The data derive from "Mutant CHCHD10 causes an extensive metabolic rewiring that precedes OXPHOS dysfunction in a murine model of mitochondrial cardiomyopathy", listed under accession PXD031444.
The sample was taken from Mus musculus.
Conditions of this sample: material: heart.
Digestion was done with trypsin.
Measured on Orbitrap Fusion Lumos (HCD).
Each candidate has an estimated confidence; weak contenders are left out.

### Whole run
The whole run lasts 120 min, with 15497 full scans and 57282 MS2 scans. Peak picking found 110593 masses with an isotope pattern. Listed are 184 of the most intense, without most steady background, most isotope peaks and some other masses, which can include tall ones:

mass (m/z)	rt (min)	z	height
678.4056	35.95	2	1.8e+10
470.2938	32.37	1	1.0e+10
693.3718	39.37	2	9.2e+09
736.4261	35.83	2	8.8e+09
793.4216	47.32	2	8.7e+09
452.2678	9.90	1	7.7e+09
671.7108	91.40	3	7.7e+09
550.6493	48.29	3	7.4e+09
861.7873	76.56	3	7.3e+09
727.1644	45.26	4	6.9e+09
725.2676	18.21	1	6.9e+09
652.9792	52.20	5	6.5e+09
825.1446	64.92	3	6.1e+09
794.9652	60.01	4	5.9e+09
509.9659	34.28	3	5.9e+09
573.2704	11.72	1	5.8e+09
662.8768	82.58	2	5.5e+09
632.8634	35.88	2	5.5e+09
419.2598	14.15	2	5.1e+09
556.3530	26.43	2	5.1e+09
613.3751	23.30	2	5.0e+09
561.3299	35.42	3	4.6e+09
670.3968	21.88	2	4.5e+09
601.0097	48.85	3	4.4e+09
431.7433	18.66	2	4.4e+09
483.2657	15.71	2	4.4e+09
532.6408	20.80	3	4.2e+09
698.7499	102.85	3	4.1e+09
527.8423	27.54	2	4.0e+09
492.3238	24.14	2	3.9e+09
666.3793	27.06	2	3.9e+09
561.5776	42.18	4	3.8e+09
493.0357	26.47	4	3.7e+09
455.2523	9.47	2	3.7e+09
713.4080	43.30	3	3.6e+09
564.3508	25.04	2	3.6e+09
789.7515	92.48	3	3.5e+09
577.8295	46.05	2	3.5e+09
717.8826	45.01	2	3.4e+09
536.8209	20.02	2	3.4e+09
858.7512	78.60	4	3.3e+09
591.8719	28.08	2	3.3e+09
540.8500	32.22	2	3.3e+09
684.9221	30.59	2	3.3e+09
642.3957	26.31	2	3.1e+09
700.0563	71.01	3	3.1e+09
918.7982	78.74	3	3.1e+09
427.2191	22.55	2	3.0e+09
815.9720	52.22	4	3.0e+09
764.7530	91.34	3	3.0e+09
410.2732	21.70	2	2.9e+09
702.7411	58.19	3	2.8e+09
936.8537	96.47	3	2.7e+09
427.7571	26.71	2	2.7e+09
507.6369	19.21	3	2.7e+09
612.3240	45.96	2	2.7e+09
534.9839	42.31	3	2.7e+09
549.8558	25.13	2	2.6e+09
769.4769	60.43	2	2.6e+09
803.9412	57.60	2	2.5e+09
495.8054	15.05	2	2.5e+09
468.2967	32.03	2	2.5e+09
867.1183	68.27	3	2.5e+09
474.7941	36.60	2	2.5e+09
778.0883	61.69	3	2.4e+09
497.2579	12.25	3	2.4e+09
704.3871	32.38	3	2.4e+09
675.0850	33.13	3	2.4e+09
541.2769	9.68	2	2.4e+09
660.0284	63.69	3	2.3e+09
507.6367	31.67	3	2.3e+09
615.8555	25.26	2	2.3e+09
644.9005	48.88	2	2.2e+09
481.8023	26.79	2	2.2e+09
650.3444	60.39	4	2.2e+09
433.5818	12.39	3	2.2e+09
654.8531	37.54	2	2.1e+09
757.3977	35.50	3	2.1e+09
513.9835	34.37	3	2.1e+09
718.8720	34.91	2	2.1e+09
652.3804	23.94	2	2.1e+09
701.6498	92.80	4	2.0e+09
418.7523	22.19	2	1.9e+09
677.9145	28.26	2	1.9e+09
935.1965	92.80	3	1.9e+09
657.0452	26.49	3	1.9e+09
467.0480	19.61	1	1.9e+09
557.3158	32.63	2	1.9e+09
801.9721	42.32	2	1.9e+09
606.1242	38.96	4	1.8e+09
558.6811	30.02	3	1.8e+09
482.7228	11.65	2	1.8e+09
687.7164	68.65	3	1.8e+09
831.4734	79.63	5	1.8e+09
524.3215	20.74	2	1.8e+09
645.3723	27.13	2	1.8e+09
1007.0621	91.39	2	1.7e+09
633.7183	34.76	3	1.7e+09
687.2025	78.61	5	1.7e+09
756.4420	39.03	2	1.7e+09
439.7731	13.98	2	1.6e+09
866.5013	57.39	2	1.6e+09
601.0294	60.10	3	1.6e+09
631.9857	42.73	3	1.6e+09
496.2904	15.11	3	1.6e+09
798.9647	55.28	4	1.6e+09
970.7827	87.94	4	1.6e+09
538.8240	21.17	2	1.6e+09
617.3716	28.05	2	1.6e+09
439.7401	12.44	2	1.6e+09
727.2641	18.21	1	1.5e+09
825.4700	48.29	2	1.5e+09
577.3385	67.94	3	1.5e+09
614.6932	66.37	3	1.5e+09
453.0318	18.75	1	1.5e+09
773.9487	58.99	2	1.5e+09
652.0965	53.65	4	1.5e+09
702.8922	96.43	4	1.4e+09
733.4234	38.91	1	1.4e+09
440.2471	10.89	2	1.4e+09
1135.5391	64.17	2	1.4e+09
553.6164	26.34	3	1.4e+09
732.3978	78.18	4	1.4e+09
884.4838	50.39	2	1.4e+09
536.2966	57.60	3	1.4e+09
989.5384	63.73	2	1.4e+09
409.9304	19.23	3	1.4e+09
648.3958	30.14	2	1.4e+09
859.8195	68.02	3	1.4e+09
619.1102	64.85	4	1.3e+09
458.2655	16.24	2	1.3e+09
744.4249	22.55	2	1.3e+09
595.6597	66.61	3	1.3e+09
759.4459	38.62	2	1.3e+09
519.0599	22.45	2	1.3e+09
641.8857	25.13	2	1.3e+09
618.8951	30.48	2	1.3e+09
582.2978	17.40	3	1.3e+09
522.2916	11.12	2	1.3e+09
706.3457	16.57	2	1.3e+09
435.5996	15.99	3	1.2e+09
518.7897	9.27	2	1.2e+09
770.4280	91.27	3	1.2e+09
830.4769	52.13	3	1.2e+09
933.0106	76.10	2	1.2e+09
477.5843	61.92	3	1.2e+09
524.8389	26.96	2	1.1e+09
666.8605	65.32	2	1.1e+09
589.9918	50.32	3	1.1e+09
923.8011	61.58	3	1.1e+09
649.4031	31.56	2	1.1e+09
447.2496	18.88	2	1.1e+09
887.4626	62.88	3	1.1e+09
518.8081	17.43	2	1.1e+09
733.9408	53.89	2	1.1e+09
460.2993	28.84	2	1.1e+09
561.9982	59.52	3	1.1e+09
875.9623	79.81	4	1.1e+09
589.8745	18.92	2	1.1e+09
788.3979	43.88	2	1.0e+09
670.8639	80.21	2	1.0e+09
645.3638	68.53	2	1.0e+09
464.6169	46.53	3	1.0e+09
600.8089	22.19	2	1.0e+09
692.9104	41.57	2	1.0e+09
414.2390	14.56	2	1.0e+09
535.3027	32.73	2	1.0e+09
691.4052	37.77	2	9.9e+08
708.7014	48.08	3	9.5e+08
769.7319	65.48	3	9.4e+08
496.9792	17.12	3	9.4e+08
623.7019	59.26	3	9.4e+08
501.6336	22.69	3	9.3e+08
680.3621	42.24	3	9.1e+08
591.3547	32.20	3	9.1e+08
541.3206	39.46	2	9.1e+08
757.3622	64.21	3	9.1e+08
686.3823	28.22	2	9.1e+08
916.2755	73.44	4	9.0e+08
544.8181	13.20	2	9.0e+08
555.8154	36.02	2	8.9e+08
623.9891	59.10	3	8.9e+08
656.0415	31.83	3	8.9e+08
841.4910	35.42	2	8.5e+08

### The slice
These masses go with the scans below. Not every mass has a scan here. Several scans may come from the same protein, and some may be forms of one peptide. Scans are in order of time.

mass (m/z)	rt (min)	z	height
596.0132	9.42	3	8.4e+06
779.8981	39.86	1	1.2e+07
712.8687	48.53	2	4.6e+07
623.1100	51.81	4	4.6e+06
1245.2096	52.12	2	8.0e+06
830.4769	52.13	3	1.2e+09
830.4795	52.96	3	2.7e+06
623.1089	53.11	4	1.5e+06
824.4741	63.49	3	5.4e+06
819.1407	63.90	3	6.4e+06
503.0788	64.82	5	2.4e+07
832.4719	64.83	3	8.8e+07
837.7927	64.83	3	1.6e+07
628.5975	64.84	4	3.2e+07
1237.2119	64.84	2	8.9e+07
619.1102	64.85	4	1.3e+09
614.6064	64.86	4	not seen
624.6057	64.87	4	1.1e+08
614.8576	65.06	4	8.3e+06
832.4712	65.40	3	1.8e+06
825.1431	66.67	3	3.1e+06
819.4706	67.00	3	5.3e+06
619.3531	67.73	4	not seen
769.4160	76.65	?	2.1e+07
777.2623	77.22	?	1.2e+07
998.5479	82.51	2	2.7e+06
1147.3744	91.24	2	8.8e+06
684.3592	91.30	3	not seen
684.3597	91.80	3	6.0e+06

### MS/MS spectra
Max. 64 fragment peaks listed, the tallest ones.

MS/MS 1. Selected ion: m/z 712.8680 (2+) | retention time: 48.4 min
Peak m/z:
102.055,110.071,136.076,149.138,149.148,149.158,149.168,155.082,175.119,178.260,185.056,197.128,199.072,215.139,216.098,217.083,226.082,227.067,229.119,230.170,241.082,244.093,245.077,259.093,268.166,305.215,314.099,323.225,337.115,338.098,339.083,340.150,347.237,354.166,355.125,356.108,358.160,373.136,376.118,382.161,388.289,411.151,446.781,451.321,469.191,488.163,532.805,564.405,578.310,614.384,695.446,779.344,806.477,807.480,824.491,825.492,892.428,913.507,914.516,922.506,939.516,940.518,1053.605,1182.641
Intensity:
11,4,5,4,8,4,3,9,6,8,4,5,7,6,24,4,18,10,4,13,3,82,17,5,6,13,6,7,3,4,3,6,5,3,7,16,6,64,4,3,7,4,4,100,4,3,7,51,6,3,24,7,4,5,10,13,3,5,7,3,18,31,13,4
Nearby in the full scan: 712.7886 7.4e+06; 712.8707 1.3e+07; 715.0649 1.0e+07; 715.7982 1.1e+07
Peptide candidates:
1) NEEIDEMIK(tmtpro) (high)
Matched peaks: 102.06 imm(E) | 216.10 a2+ | 217.08 int. DE-CO | 226.08 b2-H2O+ | 227.07 b2-NH3+ | 229.12 int. ID | 241.08 int. EE-H2O | 244.09 b2+ | 245.08 int. DE | 259.09 int. EE | 305.22 cleaved tag | 340.15 int. EID-H2O | 355.13 b3-H2O+ | 356.11 b3-NH3+ | 358.16 int. EID | 373.14 b3+ | 376.12 int. DEM | 451.32 y1+ | 469.19 b4-NH3+ | 564.41 y2+ | 695.45 y3+ | 806.48 y4-H2O+ | 824.49 y4+ | 939.52 y5+

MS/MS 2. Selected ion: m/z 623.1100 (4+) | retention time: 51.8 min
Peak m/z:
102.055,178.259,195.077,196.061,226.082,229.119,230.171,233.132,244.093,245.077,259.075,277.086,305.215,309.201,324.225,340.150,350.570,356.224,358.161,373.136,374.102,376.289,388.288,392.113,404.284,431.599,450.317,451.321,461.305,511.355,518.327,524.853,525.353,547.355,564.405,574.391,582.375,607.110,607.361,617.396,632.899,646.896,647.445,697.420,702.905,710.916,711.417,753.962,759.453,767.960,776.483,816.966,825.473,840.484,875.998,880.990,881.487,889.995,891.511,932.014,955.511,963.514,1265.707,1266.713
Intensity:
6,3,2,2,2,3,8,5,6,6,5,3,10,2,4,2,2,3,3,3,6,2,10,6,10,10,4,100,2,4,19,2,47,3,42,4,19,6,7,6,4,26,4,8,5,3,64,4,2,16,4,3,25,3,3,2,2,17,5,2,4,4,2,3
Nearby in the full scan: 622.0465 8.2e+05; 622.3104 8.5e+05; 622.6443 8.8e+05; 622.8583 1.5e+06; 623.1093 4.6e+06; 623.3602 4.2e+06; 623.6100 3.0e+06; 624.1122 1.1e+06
Peptide candidates:
1) (tmtpro)-VNVK(tmtpro)NEEIDEM(ox)IK(tmtpro) (high)
Matched peaks: 102.06 imm(E) | 226.08 int. NE-H2O | 229.12 int. ID | 244.09 int. NE | 245.08 int. DE | 259.08 int. EM(ox)-H2O | 277.09 int. EM(ox) | 305.22 cleaved tag | 324.23 y3-CH4SO++ | 340.15 int. EID-H2O | 356.22 y3++ | 358.16 int. EID | 373.14 int. NEE | 374.10 int. DEM(ox)-H2O | 376.29 a1+ | 392.11 int. DEM(ox) | 404.28 b1+ | 451.32 y1+ | 518.33 b2+ | 525.35 b4++ | 547.36 int. K(tmtpro)N | 564.41 y2+ | 582.38 b5++ | 607.11 precursor-CH4SO++++ | 607.36 precursor-CH4SO++++ isotope | 617.40 b3+ | 646.90 b6++ | 647.45 y3-CH4SO+ | 702.91 b7-NH3++ | 711.42 b7++ | 759.45 b8-NH3++ | 767.96 b8++ | 776.48 y4-CH4SO+ | 816.97 b9-NH3++ | 825.47 b9++ | 840.48 y4+ | 880.99 b10-H2O++ | 881.49 b10-NH3++ | 890.00 b10++ | 891.51 y5-CH4SO+ | 955.51 y5+ | 963.51 b11++

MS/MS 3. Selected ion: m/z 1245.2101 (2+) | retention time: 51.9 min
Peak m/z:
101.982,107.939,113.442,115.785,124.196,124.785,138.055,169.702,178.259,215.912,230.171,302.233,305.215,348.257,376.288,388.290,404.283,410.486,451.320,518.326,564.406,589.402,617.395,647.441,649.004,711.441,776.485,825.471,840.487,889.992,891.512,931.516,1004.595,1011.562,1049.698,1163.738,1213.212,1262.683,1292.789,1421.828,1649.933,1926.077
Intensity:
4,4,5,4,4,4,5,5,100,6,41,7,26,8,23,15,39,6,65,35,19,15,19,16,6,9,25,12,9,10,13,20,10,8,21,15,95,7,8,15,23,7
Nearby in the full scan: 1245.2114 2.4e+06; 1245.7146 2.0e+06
The same neutral mass as scan 2, in a different charge state and at about the same time. The peaks in common include that scan's b1+, b2+, b3+, b9++, b10++, y1+, y2+ and y4+.
Peptide candidates:
1) (tmtpro)-VNVK(tmtpro)NEEIDEM(ox)IK(tmtpro) (high)
Matched peaks: 305.22 cleaved tag | 376.29 a1+ | 404.28 b1+ | 451.32 y1+ | 518.33 b2+ | 564.41 y2+ | 589.40 a3+ | 617.40 b3+ | 647.44 y3-CH4SO+ | 711.44 y3+ | 776.49 y4-CH4SO+ | 825.47 b9++ | 840.49 y4+ | 889.99 b10++ | 891.51 y5-CH4SO+ | 1004.60 y6-CH4SO+ | 1049.70 b4+ | 1163.74 b5+ | 1213.21 precursor-CH4SO++ | 1262.68 y8-CH4SO+ | 1292.79 b6+ | 1421.83 b7+ | 1649.93 b9+

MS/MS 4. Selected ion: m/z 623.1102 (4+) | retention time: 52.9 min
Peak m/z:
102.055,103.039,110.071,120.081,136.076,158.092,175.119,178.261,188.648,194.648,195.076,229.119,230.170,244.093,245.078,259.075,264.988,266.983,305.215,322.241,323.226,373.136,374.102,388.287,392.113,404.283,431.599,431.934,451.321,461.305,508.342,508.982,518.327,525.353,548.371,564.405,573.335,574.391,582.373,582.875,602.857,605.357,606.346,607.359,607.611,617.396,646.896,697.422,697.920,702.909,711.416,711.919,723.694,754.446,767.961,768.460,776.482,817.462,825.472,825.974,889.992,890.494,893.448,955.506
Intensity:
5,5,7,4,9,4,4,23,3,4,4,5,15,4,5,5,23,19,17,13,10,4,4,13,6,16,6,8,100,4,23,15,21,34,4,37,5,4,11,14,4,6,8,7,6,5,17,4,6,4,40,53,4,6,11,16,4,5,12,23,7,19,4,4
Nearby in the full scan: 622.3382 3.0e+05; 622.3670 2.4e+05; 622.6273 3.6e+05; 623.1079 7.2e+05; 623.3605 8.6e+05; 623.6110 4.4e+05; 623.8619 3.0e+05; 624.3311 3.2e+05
The same precursor as scan 2. Shared peaks include scan 2's b6++, b7++, b8++, b9++, b10++, y1+, y2+ and y5+.
Peptide candidates:
1) (tmtpro)-VNVK(tmtpro)NEEIDEM(ox)IK(tmtpro) (high)
Matched peaks: 102.06 imm(E) | 229.12 int. ID | 244.09 int. NE | 245.08 int. DE | 305.22 cleaved tag | 373.14 int. NEE | 374.10 int. DEM(ox)-H2O | 392.11 int. DEM(ox) | 404.28 b1+ | 451.32 y1+ | 518.33 b2+ | 525.35 b4++ | 564.41 y2+ | 582.37 b5++ | 582.88 b5++ isotope | 617.40 b3+ | 646.90 b6++ | 702.91 b7-NH3++ | 711.42 b7++ | 711.92 b7++ isotope | 767.96 b8++ | 768.46 b8++ isotope | 776.48 y4-CH4SO+ | 825.47 b9++ | 825.97 b9++ isotope | 889.99 b10++ | 955.51 y5+

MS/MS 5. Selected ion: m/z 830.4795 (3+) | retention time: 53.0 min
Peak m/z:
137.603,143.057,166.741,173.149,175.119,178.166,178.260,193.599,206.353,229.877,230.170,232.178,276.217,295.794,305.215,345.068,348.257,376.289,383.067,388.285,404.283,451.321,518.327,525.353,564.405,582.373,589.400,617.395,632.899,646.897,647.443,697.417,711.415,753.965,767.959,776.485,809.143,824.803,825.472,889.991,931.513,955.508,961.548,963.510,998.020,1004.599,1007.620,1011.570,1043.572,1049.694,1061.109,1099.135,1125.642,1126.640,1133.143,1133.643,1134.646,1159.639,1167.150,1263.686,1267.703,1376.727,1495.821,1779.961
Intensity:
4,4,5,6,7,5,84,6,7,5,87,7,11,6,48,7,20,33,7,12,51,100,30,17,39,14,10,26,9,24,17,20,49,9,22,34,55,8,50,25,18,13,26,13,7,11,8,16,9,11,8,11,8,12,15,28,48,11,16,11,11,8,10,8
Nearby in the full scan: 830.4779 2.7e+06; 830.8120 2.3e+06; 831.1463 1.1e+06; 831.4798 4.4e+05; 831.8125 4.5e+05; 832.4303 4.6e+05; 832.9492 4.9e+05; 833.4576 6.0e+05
The same neutral mass as scan 4, at another charge and at about the same time. The peaks in common include that scan's b6++, b7++, b8++, b9++, b10++, y1+, y2+ and y5+.
Peptide candidates:
1) (tmtpro)-VNVK(tmtpro)NEEIDEM(ox)IK(tmtpro) (high)
Matched peaks: 305.22 cleaved tag | 376.29 a1+ | 404.28 b1+ | 451.32 y1+ | 518.33 b2+ | 525.35 b4++ | 564.41 y2+ | 582.37 b5++ | 589.40 a3+ | 617.40 b3+ | 646.90 b6++ | 647.44 y3-CH4SO+ | 711.42 b7++ | 767.96 b8++ | 776.49 y4-CH4SO+ | 809.14 precursor-CH4SO+++ | 824.80 precursor-NH3+++ | 825.47 b9++ | 889.99 b10++ | 955.51 y5+ | 963.51 b11++ | 1004.60 y6-CH4SO+ | 1011.57 y12-CH4SO++ | 1043.57 y12++ | 1049.69 b4+ | 1133.64 y7-CH4SO+ | 1376.73 y9-CH4SO+

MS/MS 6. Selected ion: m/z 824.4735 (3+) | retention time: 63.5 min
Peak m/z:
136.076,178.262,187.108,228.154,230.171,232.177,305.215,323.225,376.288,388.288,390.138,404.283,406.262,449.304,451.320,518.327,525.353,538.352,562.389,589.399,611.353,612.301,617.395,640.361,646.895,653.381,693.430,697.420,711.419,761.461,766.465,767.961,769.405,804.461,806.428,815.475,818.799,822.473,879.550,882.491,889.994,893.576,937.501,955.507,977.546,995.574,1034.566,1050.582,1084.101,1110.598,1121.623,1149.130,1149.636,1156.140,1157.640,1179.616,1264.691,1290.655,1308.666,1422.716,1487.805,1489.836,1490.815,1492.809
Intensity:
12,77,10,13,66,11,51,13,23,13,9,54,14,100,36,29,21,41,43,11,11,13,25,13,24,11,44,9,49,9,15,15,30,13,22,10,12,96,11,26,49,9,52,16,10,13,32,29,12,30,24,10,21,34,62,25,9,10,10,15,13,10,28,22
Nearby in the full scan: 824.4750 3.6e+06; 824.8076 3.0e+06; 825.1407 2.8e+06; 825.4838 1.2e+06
Peptide candidates: none found

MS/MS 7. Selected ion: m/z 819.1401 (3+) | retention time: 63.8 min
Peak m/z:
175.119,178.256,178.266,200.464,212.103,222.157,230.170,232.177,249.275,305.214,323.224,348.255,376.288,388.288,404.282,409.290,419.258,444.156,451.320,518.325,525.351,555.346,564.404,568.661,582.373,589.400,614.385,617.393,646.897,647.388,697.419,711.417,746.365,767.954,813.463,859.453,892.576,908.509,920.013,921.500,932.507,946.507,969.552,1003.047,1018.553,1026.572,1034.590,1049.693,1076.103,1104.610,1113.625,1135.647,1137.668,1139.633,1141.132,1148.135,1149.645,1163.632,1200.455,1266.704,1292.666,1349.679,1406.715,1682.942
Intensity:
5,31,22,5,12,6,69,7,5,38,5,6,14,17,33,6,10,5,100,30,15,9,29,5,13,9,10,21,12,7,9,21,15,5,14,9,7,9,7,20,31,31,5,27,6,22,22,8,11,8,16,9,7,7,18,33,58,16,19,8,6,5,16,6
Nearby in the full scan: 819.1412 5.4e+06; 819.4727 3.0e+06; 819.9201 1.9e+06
Against scan 3, the neutral mass is about 34.01 Da lighter. Shared peaks include scan 3's b1+, b2+, b3+, b4+, y1+ and y2+.
Peptide candidates:
1) (tmtpro)-VNVK(tmtpro)NEEID(-h2o)EMIK(tmtpro) (low)
2) (tmtpro)-VNVK(tmtpro)NEEIDE(-h2o)MIK(tmtpro) (very low)
Matched peaks for the first candidate: 305.21 cleaved tag | 376.29 a1+ | 404.28 b1+ | 451.32 y1+ | 518.33 b2+ | 525.35 b4++ | 564.40 y2+ | 582.37 b5++ | 589.40 a3+ | 617.39 b3+ | 646.90 b6++ | 711.42 b7++ | 767.95 b8++ | 813.46 precursor-NH3+++ | 920.01 y10++ | 921.50 y5+ | 946.51 b11++ | 969.55 y11++ | 1003.05 b12++ | 1026.57 y12++ | 1034.59 y6+ | 1049.69 b4+ | 1163.63 y7+ | 1292.67 y8+ | 1406.72 y9+

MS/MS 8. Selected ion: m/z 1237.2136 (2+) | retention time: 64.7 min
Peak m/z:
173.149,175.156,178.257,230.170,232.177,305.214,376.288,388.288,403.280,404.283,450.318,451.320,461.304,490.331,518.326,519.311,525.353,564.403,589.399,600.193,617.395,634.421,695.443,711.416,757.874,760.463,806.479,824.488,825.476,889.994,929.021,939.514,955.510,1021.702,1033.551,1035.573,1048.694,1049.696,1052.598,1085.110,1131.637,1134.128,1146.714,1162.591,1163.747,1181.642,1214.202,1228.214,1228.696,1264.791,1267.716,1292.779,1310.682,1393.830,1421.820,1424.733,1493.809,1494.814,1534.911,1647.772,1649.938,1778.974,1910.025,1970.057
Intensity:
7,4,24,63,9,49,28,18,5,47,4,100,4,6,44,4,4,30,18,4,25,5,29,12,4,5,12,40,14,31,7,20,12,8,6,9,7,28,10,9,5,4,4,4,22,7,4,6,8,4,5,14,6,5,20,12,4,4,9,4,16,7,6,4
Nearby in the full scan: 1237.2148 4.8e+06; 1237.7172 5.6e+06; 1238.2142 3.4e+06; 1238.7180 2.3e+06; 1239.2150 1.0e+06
Relative to scan 3, this peptide measures about 15.99 Da lighter. Shared peaks include scan 3's b5+, b6+, b7+, b9+, b9++, b10++, y1+ and y2+. Shifted by that mass: that scan's y3+ to 695.44, y4+ to 824.49.
Peptide candidates:
1) (tmtpro)-VNVK(tmtpro)NEEIDEMIK(tmtpro) (high)
Matched peaks: 305.21 cleaved tag | 376.29 a1+ | 404.28 b1+ | 451.32 y1+ | 490.33 a2+ | 518.33 b2+ | 564.40 y2+ | 589.40 a3+ | 617.40 b3+ | 695.44 y3+ | 711.42 b7++ | 760.46 int. NVK(tmtpro)N | 806.48 y4-H2O+ | 824.49 y4+ | 825.48 b9++ | 889.99 b10++ | 929.02 y10++ | 939.51 y5+ | 955.51 b11++ | 1021.70 a4+ | 1035.57 y12++ | 1049.70 b4+ | 1052.60 y6+ | 1146.71 b5-NH3+ | 1163.75 b5+ | 1181.64 y7+ | 1228.21 precursor-H2O++ | 1228.70 precursor-NH3++ | 1264.79 a6+ | 1292.78 b6+ | 1310.68 y8+ | 1393.83 a7+ | 1421.82 b7+ | 1424.73 y9+ | 1534.91 b8+ | 1649.94 b9+ | 1778.97 b10+ | 1910.03 b11+

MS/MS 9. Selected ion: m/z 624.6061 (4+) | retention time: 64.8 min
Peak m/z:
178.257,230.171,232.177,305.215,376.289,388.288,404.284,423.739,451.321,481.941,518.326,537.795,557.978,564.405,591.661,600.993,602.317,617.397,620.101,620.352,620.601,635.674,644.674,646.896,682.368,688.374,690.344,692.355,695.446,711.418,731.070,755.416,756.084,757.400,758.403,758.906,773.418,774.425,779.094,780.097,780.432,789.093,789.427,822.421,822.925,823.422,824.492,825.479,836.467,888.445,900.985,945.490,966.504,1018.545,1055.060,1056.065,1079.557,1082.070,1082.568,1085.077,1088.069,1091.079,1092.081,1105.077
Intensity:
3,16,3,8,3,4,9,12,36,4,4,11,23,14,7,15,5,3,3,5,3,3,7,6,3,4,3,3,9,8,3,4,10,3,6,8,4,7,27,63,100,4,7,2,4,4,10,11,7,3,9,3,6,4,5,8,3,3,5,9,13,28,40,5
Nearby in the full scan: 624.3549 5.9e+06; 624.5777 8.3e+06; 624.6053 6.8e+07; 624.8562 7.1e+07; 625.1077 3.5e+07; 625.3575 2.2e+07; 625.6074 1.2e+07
Relative to scan 8, this peptide measures about 21.98 Da heavier. Recurring here: scan 8's b1+, b2+, b3+, b7++, b9++, y1+, y2+ and y3+. Shifted by that mass, divided by the ion's charge: that scan's b10++ to 900.99, b11++ to 966.50.
Peptide candidates:
1) (tmtpro)-VNVK(tmtpro)NEEIDEMIK(tmtpro) plus a sodium ion in place of a proton (+21.982 Da), site not determined (fairly high)
Matched peaks: 305.22 cleaved tag | 376.29 a1+ | 404.28 b1+ | 423.74 y4++ | 451.32 y1+ | 518.33 b2+ | 537.80 y6++ | 564.41 y2+ | 602.32 y7++ | 617.40 b3+ | 620.10 precursor-H2O++++ | 620.35 precursor-NH3++++ | 620.60 precursor-NH3++++ isotope | 646.90 b6++ | 695.45 y3+ | 711.42 b7++ | 825.48 b9++ | 900.99 b10++ | 966.50 b11++

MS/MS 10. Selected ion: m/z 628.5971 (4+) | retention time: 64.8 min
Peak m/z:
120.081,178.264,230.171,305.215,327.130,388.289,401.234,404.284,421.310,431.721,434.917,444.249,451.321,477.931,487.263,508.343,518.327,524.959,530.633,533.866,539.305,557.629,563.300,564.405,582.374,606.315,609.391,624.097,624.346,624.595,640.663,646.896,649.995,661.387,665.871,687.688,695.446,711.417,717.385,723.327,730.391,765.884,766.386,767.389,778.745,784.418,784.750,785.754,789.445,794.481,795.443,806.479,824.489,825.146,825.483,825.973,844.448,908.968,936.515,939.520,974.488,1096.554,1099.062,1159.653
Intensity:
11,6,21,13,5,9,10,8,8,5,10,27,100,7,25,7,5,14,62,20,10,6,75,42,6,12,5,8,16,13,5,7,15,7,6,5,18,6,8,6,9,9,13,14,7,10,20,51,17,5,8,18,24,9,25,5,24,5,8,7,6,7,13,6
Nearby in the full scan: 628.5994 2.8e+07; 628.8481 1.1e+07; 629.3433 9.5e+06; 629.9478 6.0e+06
Relative to scan 8, this peptide measures about 37.95 Da heavier. The peaks in common include scan 8's b1+, b2+, b7++, y1+, y2+, y3+ and y4+. Shifted by that mass, divided by the ion's charge: scan 8's b9++ to 844.45, b10++ to 908.97, b11++ to 974.49.
Peptide candidates:
1) (tmtpro)-VNVK(tmtpro)NEEIDEMIK(tmtpro) plus a calcium ion in place of two protons (+37.947 Da), site not determined (fairly high)
Matched peaks: 305.22 cleaved tag | 404.28 b1+ | 451.32 y1+ | 518.33 b2+ | 564.41 y2+ | 582.37 b5++ | 624.10 precursor-H2O++++ | 624.35 precursor-NH3++++ | 624.60 precursor-NH3++++ isotope | 646.90 b6++ | 695.45 y3+ | 711.42 b7++ | 723.33 y9-NH3++ | 806.48 y4-H2O+ | 824.49 y4+ | 844.45 b9++ | 908.97 b10++ | 974.49 b11++

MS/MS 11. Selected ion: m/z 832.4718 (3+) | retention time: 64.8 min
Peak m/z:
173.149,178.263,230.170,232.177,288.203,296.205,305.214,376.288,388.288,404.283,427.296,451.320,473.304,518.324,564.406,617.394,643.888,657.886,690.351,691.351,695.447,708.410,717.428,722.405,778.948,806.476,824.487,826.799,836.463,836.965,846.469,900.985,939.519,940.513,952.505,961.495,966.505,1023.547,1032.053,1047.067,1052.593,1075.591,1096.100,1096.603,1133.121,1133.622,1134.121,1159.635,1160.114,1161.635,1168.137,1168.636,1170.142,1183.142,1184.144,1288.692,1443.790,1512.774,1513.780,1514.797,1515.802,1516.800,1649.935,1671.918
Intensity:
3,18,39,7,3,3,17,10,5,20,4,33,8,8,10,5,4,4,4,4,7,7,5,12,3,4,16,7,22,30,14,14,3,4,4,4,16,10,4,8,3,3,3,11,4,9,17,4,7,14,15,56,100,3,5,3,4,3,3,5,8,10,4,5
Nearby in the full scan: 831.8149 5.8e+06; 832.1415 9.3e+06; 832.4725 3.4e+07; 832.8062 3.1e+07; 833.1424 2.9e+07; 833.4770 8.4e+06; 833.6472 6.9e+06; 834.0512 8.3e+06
The same neutral mass as scan 9, in a different charge state and at about the same time. A modification may sit on another residue here, which would move the fragments between the two sites. The peaks in common include scan 9's b1+, b2+, b3+, b10++, b11++, y1+, y2+ and y3+.
Peptide candidates:
1) (tmtpro)-VNVK(tmtpro)NEEIDEMIK(tmtpro) with a sodium ion in place of a proton (+21.982 Da) (unlocalised) (fairly high)
Matched peaks: 305.21 cleaved tag | 376.29 a1+ | 404.28 b1+ | 451.32 y1+ | 518.32 b2+ | 564.41 y2+ | 617.39 b3+ | 657.89 b6++ | 695.45 y3+ | 722.41 b7++ | 778.95 b8++ | 806.48 y4-H2O+ | 824.49 y4+ | 826.80 precursor-NH3+++ | 836.46 b9++ | 836.97 b9++ isotope | 900.99 b10++ | 939.52 y5+ | 966.51 b11++ | 1052.59 y6+ | 1671.92 b9+

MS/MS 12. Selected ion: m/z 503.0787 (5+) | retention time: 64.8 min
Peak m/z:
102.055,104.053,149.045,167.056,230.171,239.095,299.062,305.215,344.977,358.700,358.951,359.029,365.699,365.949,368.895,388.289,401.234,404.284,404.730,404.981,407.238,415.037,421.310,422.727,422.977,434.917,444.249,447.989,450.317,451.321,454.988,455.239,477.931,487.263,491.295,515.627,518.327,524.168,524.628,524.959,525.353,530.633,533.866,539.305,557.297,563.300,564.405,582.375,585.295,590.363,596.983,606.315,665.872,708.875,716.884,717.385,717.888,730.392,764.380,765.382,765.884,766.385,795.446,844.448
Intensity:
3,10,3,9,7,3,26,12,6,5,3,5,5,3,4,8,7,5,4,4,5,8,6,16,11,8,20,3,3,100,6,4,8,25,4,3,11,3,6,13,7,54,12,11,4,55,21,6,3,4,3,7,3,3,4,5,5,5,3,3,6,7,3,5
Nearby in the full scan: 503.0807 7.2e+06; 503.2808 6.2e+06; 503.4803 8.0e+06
Same neutral mass as scan 10, at another charge and at about the same time. A modification may sit on another residue here, which would move the fragments between the two sites. Shared peaks include scan 10's b1+, b2+, b5++, b9++, y1+ and y2+.
Peptide candidates:
1) (tmtpro)-VNVK(tmtpro)NEEIDEMIK(tmtpro) with a calcium ion in place of two protons (+37.947 Da); the site is not settled (fairly high)
Matched peaks: 102.06 imm(E) | 104.05 imm(M) | 305.22 cleaved tag | 404.28 b1+ | 451.32 y1+ | 518.33 b2+ | 524.17 int. NE(ca)EI | 525.35 b4++ | 564.41 y2+ | 582.38 b5++ | 665.87 b6++ | 730.39 b7++ | 844.45 b9++

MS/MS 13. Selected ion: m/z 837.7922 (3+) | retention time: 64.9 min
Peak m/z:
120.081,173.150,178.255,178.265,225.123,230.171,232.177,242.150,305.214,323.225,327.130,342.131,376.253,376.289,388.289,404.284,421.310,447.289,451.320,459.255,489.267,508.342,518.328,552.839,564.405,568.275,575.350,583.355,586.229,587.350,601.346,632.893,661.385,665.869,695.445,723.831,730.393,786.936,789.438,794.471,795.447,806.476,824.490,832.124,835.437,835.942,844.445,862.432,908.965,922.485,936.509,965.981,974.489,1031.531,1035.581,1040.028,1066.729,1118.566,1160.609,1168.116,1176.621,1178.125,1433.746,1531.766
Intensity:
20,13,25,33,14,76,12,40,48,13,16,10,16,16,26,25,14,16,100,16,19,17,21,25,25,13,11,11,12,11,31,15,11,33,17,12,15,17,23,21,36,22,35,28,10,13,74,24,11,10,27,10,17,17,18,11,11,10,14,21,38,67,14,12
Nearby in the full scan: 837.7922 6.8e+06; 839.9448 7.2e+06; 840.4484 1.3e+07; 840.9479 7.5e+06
Same neutral mass as scan 12, at another charge and at about the same time. The peaks in common include scan 12's b1+, b2+, b6++, b7++, b9++, y1+ and y2+.
Peptide candidates:
1) (tmtpro)-VNVK(tmtpro)NEEIDEMIK(tmtpro) with a calcium ion in place of two protons (+37.947 Da); the site is not settled (fairly high)
Matched peaks: 305.21 cleaved tag | 376.29 a1+ | 404.28 b1+ | 451.32 y1+ | 518.33 b2+ | 564.41 y2+ | 665.87 b6++ | 695.45 y3+ | 730.39 b7++ | 786.94 b8++ | 806.48 y4-H2O+ | 824.49 y4+ | 832.12 precursor-NH3+++ | 835.44 b9-H2O++ | 835.94 b9-NH3++ | 844.45 b9++ | 908.97 b10++ | 922.49 y5-NH3+ | 965.98 b11-NH3++ | 974.49 b11++ | 1035.58 y6-NH3+

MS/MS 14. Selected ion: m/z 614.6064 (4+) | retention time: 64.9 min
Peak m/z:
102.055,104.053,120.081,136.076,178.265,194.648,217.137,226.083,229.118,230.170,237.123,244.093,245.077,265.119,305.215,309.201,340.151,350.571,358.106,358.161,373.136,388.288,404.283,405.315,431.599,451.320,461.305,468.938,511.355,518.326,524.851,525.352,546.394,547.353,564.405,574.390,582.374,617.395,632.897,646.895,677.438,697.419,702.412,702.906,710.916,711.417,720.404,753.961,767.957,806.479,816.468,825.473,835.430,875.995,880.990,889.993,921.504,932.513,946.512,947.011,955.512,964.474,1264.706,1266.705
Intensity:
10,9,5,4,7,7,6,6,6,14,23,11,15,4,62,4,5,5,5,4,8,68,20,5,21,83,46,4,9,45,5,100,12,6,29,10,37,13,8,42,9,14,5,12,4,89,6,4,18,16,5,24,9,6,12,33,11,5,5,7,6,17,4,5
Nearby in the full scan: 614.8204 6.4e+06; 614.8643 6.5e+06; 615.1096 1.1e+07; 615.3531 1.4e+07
Peptide candidates: none found

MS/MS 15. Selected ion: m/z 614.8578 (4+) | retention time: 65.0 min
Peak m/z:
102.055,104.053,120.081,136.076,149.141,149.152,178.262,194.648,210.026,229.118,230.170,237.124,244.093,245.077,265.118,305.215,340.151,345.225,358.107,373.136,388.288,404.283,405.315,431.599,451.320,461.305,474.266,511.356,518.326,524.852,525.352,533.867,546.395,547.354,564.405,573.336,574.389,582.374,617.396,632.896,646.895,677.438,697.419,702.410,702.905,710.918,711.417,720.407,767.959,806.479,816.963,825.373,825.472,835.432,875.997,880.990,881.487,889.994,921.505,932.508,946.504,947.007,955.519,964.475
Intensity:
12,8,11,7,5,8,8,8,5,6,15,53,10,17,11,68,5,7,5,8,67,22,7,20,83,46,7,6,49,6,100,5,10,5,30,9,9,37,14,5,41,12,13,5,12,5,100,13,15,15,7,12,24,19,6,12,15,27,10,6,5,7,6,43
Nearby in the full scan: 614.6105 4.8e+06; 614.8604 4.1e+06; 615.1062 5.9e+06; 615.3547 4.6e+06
Peptide candidates: no peptide assigned

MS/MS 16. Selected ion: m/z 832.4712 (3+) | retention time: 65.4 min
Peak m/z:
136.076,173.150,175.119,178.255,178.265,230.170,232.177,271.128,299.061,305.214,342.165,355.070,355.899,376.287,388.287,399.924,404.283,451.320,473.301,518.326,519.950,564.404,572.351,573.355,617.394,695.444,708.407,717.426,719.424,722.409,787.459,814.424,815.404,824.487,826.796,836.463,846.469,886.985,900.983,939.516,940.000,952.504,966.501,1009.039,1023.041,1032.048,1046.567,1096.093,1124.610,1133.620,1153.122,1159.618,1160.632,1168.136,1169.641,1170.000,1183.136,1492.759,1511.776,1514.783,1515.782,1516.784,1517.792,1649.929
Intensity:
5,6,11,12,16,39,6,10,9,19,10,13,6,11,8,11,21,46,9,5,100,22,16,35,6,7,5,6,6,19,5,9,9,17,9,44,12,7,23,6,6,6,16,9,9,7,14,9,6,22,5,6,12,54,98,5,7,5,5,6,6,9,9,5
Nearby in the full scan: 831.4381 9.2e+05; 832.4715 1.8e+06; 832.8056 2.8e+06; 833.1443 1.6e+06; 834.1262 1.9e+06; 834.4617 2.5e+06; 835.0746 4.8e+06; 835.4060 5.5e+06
The same precursor as scan 11. Shared peaks include scan 11's b9++, b10++, b11++, y1+, y2+, y3+, y4+ and y5+.
Peptide candidates:
1) (tmtpro)-VNVK(tmtpro)NEEIDEMIK(tmtpro), carrying a sodium ion in place of a proton (+21.982 Da) at an undetermined site (fairly high)
Matched peaks: 305.21 cleaved tag | 376.29 a1+ | 404.28 b1+ | 451.32 y1+ | 518.33 b2+ | 564.40 y2+ | 617.39 b3+ | 695.44 y3+ | 722.41 b7++ | 824.49 y4+ | 826.80 precursor-NH3+++ | 836.46 b9++ | 900.98 b10++ | 939.52 y5+ | 940.00 y10++ | 966.50 b11++ | 1023.04 b12++ | 1046.57 y12++

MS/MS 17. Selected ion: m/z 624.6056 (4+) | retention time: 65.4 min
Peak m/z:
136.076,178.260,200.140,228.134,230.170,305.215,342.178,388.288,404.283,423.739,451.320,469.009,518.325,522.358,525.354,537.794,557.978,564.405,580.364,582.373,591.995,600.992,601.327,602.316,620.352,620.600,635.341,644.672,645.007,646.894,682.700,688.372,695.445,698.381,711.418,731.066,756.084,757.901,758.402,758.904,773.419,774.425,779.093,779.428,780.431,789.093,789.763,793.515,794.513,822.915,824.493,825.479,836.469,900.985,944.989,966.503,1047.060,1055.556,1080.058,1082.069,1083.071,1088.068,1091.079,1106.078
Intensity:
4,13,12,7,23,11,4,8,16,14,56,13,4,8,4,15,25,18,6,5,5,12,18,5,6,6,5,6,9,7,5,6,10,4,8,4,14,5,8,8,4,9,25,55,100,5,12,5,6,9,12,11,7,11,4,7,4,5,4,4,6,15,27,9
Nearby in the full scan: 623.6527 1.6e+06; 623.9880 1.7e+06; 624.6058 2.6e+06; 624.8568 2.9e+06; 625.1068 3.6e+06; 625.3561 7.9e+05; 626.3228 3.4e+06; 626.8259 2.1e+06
The same neutral mass as scan 11, in a different charge state. A modification may sit on another residue here, which would move the fragments between the two sites. The peaks in common include that scan's b1+, b2+, b10++, b11++, y1+, y2+ and y3+.
Peptide candidates:
1) (tmtpro)-VNVK(tmtpro)NEEIDEMIK(tmtpro) with a sodium ion in place of a proton (+21.982 Da) (unlocalised) (fairly high)
Matched peaks: 305.22 cleaved tag | 404.28 b1+ | 423.74 y4++ | 451.32 y1+ | 518.33 b2+ | 525.35 b4++ | 537.79 y6++ | 564.41 y2+ | 582.37 b5++ | 602.32 y7++ | 620.35 precursor-NH3++++ | 620.60 precursor-NH3++++ isotope | 646.89 b6++ | 695.45 y3+ | 711.42 b7++ | 825.48 b9++ | 900.99 b10++ | 966.50 b11++

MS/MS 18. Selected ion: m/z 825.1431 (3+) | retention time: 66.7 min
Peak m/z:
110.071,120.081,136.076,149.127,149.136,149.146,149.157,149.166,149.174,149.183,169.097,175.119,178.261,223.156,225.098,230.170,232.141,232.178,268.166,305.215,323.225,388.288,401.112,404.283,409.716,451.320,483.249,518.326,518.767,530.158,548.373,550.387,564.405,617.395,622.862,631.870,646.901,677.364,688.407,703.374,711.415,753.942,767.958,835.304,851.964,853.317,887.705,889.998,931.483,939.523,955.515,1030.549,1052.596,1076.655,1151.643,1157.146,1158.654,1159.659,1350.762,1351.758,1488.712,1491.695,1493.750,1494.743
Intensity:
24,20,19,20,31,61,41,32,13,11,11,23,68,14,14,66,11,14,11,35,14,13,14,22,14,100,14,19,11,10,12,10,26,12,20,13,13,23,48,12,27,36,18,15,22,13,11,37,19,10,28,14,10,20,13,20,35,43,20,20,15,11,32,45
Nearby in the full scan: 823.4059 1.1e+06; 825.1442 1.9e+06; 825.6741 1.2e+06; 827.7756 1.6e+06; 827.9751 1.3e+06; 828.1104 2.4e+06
The same neutral mass as scan 8, at another charge, but 2 min later. Recurring here: that scan's b3+, b7++, b10++, b11++, y1+, y2+, y5+ and y6+.
Peptide candidates:
1) (tmtpro)-VNVK(tmtpro)NEEIDEMIK(tmtpro) (high)
Matched peaks: 305.22 cleaved tag | 404.28 b1+ | 451.32 y1+ | 518.33 b2+ | 564.41 y2+ | 617.40 b3+ | 646.90 b6++ | 711.42 b7++ | 767.96 b8++ | 890.00 b10++ | 939.52 y5+ | 955.52 b11++ | 1052.60 y6+

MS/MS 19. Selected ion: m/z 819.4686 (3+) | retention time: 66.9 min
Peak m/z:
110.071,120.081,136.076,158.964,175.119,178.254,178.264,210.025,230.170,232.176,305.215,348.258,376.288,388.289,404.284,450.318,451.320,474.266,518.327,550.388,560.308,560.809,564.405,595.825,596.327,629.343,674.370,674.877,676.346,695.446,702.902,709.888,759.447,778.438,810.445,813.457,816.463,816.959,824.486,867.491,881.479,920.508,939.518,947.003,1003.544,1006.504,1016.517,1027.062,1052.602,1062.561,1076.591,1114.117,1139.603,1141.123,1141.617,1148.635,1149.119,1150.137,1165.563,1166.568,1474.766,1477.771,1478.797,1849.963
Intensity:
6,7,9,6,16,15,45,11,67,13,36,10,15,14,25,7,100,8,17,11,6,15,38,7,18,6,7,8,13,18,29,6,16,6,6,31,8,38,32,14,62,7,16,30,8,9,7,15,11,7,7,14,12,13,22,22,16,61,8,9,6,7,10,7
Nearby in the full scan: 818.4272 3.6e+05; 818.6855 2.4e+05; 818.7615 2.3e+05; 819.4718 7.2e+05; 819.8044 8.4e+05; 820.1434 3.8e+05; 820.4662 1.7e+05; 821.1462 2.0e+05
Relative to scan 18, this peptide measures about 17.02 Da lighter. Shared peaks include scan 18's b1+, b2+, y1+, y2+, y5+ and y6+. Moved by the same mass, divided by the ion's charge: that scan's b7++ to 702.90, b8++ to 759.45, b10++ to 881.48, b11++ to 947.00.
Peptide candidates:
1) (tmtpro)-VNVK(tmtpro)N(-nh3)EEIDEMIK(tmtpro) (medium)
Matched peaks: 305.22 cleaved tag | 376.29 a1+ | 404.28 b1+ | 451.32 y1+ | 518.33 b2+ | 564.41 y2+ | 695.45 y3+ | 702.90 b7++ | 759.45 b8++ | 816.96 b9++ | 824.49 y4+ | 881.48 b10++ | 920.51 y10++ | 939.52 y5+ | 947.00 b11++ | 1003.54 b12++ | 1027.06 y12++ | 1052.60 y6+

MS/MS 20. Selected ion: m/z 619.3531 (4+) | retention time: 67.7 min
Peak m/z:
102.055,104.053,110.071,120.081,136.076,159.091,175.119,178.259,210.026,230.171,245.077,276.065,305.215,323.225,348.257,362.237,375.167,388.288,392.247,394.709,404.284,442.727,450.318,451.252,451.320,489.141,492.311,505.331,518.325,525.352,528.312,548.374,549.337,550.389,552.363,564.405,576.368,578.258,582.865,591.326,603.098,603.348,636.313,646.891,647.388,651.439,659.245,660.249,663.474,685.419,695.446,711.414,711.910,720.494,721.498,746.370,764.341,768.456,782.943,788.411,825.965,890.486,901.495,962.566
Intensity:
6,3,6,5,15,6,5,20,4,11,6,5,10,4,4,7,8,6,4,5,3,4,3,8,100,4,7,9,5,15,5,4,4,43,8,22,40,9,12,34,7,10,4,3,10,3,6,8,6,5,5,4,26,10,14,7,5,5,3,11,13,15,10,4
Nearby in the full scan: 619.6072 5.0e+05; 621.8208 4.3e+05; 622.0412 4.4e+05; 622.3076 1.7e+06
Against scan 8, this peptide measures about 0.97 Da heavier. Recurring here: that scan's b1+, b2+, y1+, y2+ and y3+. Shifted by that mass, divided by the ion's charge: scan 8's b7++ to 711.91, b9++ to 825.97, b10++ to 890.49.
Peptide candidates:
1) (tmtpro)-VNVK(tmtpro)N(deam)EEIDEMIK(tmtpro) (fairly high)
Matched peaks: 102.06 imm(E) | 104.05 imm(M) | 305.22 cleaved tag | 404.28 b1+ | 451.32 y1+ | 518.33 b2+ | 525.35 b4++ | 564.41 y2+ | 582.87 b5++ | 591.33 y7++ | 647.39 b6++ | 695.45 y3+ | 711.91 b7++ | 768.46 b8++ | 825.97 b9++ | 890.49 b10++

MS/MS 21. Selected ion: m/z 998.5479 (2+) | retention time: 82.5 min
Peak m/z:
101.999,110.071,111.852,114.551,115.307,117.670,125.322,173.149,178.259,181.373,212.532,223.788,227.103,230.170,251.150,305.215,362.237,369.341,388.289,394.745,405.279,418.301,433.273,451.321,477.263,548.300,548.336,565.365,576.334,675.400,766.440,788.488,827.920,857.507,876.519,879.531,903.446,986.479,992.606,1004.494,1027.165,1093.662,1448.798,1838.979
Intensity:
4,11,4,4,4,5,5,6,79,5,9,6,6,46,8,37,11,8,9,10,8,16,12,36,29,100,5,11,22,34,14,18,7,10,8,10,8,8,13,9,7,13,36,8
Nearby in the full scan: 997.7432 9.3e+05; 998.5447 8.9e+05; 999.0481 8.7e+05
Peptide candidates:
1) (tmtpro)-GADPEETILN(-nh3)AFK(tmtpro) (medium)
Matched peaks: 305.22 cleaved tag | 362.24 b1+ | 405.28 a2+ | 433.27 b2+ | 451.32 y1+ | 548.30 b3+ | 766.44 y4+ | 879.53 y5+ | 903.45 b6+ | 986.48 b7-H2O+ | 992.61 y6+ | 1004.49 b7+ | 1093.66 y7+ | 1448.80 y10+

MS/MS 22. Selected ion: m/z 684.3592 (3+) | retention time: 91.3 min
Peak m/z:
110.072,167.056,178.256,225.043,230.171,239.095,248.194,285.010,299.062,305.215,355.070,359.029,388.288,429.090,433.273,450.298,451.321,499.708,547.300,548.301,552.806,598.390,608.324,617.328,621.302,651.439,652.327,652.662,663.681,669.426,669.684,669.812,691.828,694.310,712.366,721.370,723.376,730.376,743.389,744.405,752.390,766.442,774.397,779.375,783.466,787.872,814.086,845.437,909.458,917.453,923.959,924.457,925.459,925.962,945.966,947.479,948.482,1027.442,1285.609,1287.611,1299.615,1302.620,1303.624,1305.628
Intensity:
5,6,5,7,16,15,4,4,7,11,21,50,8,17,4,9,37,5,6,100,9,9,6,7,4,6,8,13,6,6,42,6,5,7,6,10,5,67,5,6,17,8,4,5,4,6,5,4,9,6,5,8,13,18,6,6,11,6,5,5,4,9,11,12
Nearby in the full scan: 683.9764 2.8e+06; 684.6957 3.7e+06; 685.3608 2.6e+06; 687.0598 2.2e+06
Peptide candidates:
1) (tmtpro)-GADPEETILNAFK(tmtpro) plus a calcium ion in place of two protons (+37.947 Da), site not determined (fairly high)
Matched peaks: 305.22 cleaved tag | 433.27 b2+ | 451.32 y1+ | 548.30 b3+ | 598.39 y2+ | 669.43 y3+ | 743.39 y10-H2O++ | 752.39 y10++ | 766.44 y4-NH3+ | 774.40 b5+ | 783.47 y4+

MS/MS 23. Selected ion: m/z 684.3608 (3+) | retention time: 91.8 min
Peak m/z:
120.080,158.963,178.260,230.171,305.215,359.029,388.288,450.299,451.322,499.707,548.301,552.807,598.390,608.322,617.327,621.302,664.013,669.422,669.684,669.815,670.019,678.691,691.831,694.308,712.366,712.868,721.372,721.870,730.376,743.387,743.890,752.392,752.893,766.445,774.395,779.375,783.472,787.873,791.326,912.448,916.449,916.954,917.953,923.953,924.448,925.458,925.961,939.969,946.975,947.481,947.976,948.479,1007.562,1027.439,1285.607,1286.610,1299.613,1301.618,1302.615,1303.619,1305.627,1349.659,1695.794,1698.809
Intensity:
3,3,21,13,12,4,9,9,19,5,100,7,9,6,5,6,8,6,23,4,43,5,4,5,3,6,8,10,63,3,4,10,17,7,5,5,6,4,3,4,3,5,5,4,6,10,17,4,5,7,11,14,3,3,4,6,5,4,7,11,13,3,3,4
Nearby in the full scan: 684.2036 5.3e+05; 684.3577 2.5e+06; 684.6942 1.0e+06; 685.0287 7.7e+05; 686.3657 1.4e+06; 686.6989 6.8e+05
Same precursor as scan 22. Recurring here: scan 22's b3+, b5+, y1+, y2+, y3+, y4+ and y10++.
Peptide candidates:
1) (tmtpro)-GADPEETILNAFK(tmtpro) plus a calcium ion in place of two protons (+37.947 Da), site not determined (fairly high)
Matched peaks: 120.08 imm(F) | 305.22 cleaved tag | 451.32 y1+ | 548.30 b3+ | 598.39 y2+ | 669.42 y3+ | 678.69 precursor-NH3+++ | 743.39 y10-H2O++ | 743.89 y10-H2O++ isotope | 752.39 y10++ | 752.89 y10++ isotope | 766.45 y4-NH3+ | 774.40 b5+ | 783.47 y4+

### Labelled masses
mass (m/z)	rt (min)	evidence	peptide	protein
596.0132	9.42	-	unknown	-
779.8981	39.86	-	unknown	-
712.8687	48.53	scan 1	NEEIDEMIK(tmtpro)	Myl2
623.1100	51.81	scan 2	(tmtpro)-VNVK(tmtpro)NEEIDEM(ox)IK(tmtpro)	Myl2
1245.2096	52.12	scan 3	(tmtpro)-VNVK(tmtpro)NEEIDEM(ox)IK(tmtpro)	Myl2
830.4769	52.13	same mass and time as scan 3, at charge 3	(tmtpro)-VNVK(tmtpro)NEEIDEM(ox)IK(tmtpro)	Myl2
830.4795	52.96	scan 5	(tmtpro)-VNVK(tmtpro)NEEIDEM(ox)IK(tmtpro)	Myl2
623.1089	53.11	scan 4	(tmtpro)-VNVK(tmtpro)NEEIDEM(ox)IK(tmtpro)	Myl2
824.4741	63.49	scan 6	unknown	-
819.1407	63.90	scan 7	(tmtpro)-VNVK(tmtpro)NEEID(-h2o)EMIK(tmtpro) (site uncertain)	Myl2
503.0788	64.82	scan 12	(tmtpro)-VNVK(tmtpro)NEEIDEMIK(tmtpro), carrying a calcium ion in place of two protons (+37.947 Da) at an undetermined site	Myl2
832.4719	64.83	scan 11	(tmtpro)-VNVK(tmtpro)NEEIDEMIK(tmtpro) with a sodium ion in place of a proton (+21.982 Da); the site is not settled	Myl2
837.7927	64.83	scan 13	(tmtpro)-VNVK(tmtpro)NEEIDEMIK(tmtpro) plus a calcium ion in place of two protons (+37.947 Da), site not determined	Myl2
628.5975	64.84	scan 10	(tmtpro)-VNVK(tmtpro)NEEIDEMIK(tmtpro) with a calcium ion in place of two protons (+37.947 Da); the site is not settled	Myl2
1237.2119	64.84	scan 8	(tmtpro)-VNVK(tmtpro)NEEIDEMIK(tmtpro)	Myl2
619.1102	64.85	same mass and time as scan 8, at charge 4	(tmtpro)-VNVK(tmtpro)NEEIDEMIK(tmtpro)	Myl2
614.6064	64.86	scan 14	unknown	-
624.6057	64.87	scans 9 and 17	(tmtpro)-VNVK(tmtpro)NEEIDEMIK(tmtpro) with a sodium ion in place of a proton (+21.982 Da) (unlocalised)	Myl2
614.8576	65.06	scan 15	unknown	-
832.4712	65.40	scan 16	(tmtpro)-VNVK(tmtpro)NEEIDEMIK(tmtpro), carrying a sodium ion in place of a proton (+21.982 Da) at an undetermined site	Myl2
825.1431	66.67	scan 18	(tmtpro)-VNVK(tmtpro)NEEIDEMIK(tmtpro)	Myl2
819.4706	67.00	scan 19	(tmtpro)-VNVK(tmtpro)N(-nh3)EEIDEMIK(tmtpro) (uncertain)	Myl2, if the peptide is right
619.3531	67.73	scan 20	(tmtpro)-VNVK(tmtpro)N(deam)EEIDEMIK(tmtpro)	Myl2
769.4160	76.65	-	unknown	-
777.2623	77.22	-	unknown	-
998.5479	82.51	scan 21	(tmtpro)-GADPEETILN(-nh3)AFK(tmtpro) (uncertain)	Myl2, if the peptide is right
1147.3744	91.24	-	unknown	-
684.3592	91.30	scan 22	(tmtpro)-GADPEETILNAFK(tmtpro), carrying a calcium ion in place of two protons (+37.947 Da) at an undetermined site	Myl2
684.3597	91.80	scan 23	(tmtpro)-GADPEETILNAFK(tmtpro) plus a calcium ion in place of two protons (+37.947 Da), site not determined	Myl2

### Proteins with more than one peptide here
- Scans 1, 2, 3, 4, 5, 7, 8, 9, 10, 11, 12, 13, 16, 17, 18, 20, 22 and 23: 3 peptides of Myosin regulatory light chain 2, ventricular/cardiac muscle isoform (Myl2, P51667). These scans cover residues 59-71 and 92-104 of its 166 residues. Scans 19 and 21 may belong here too.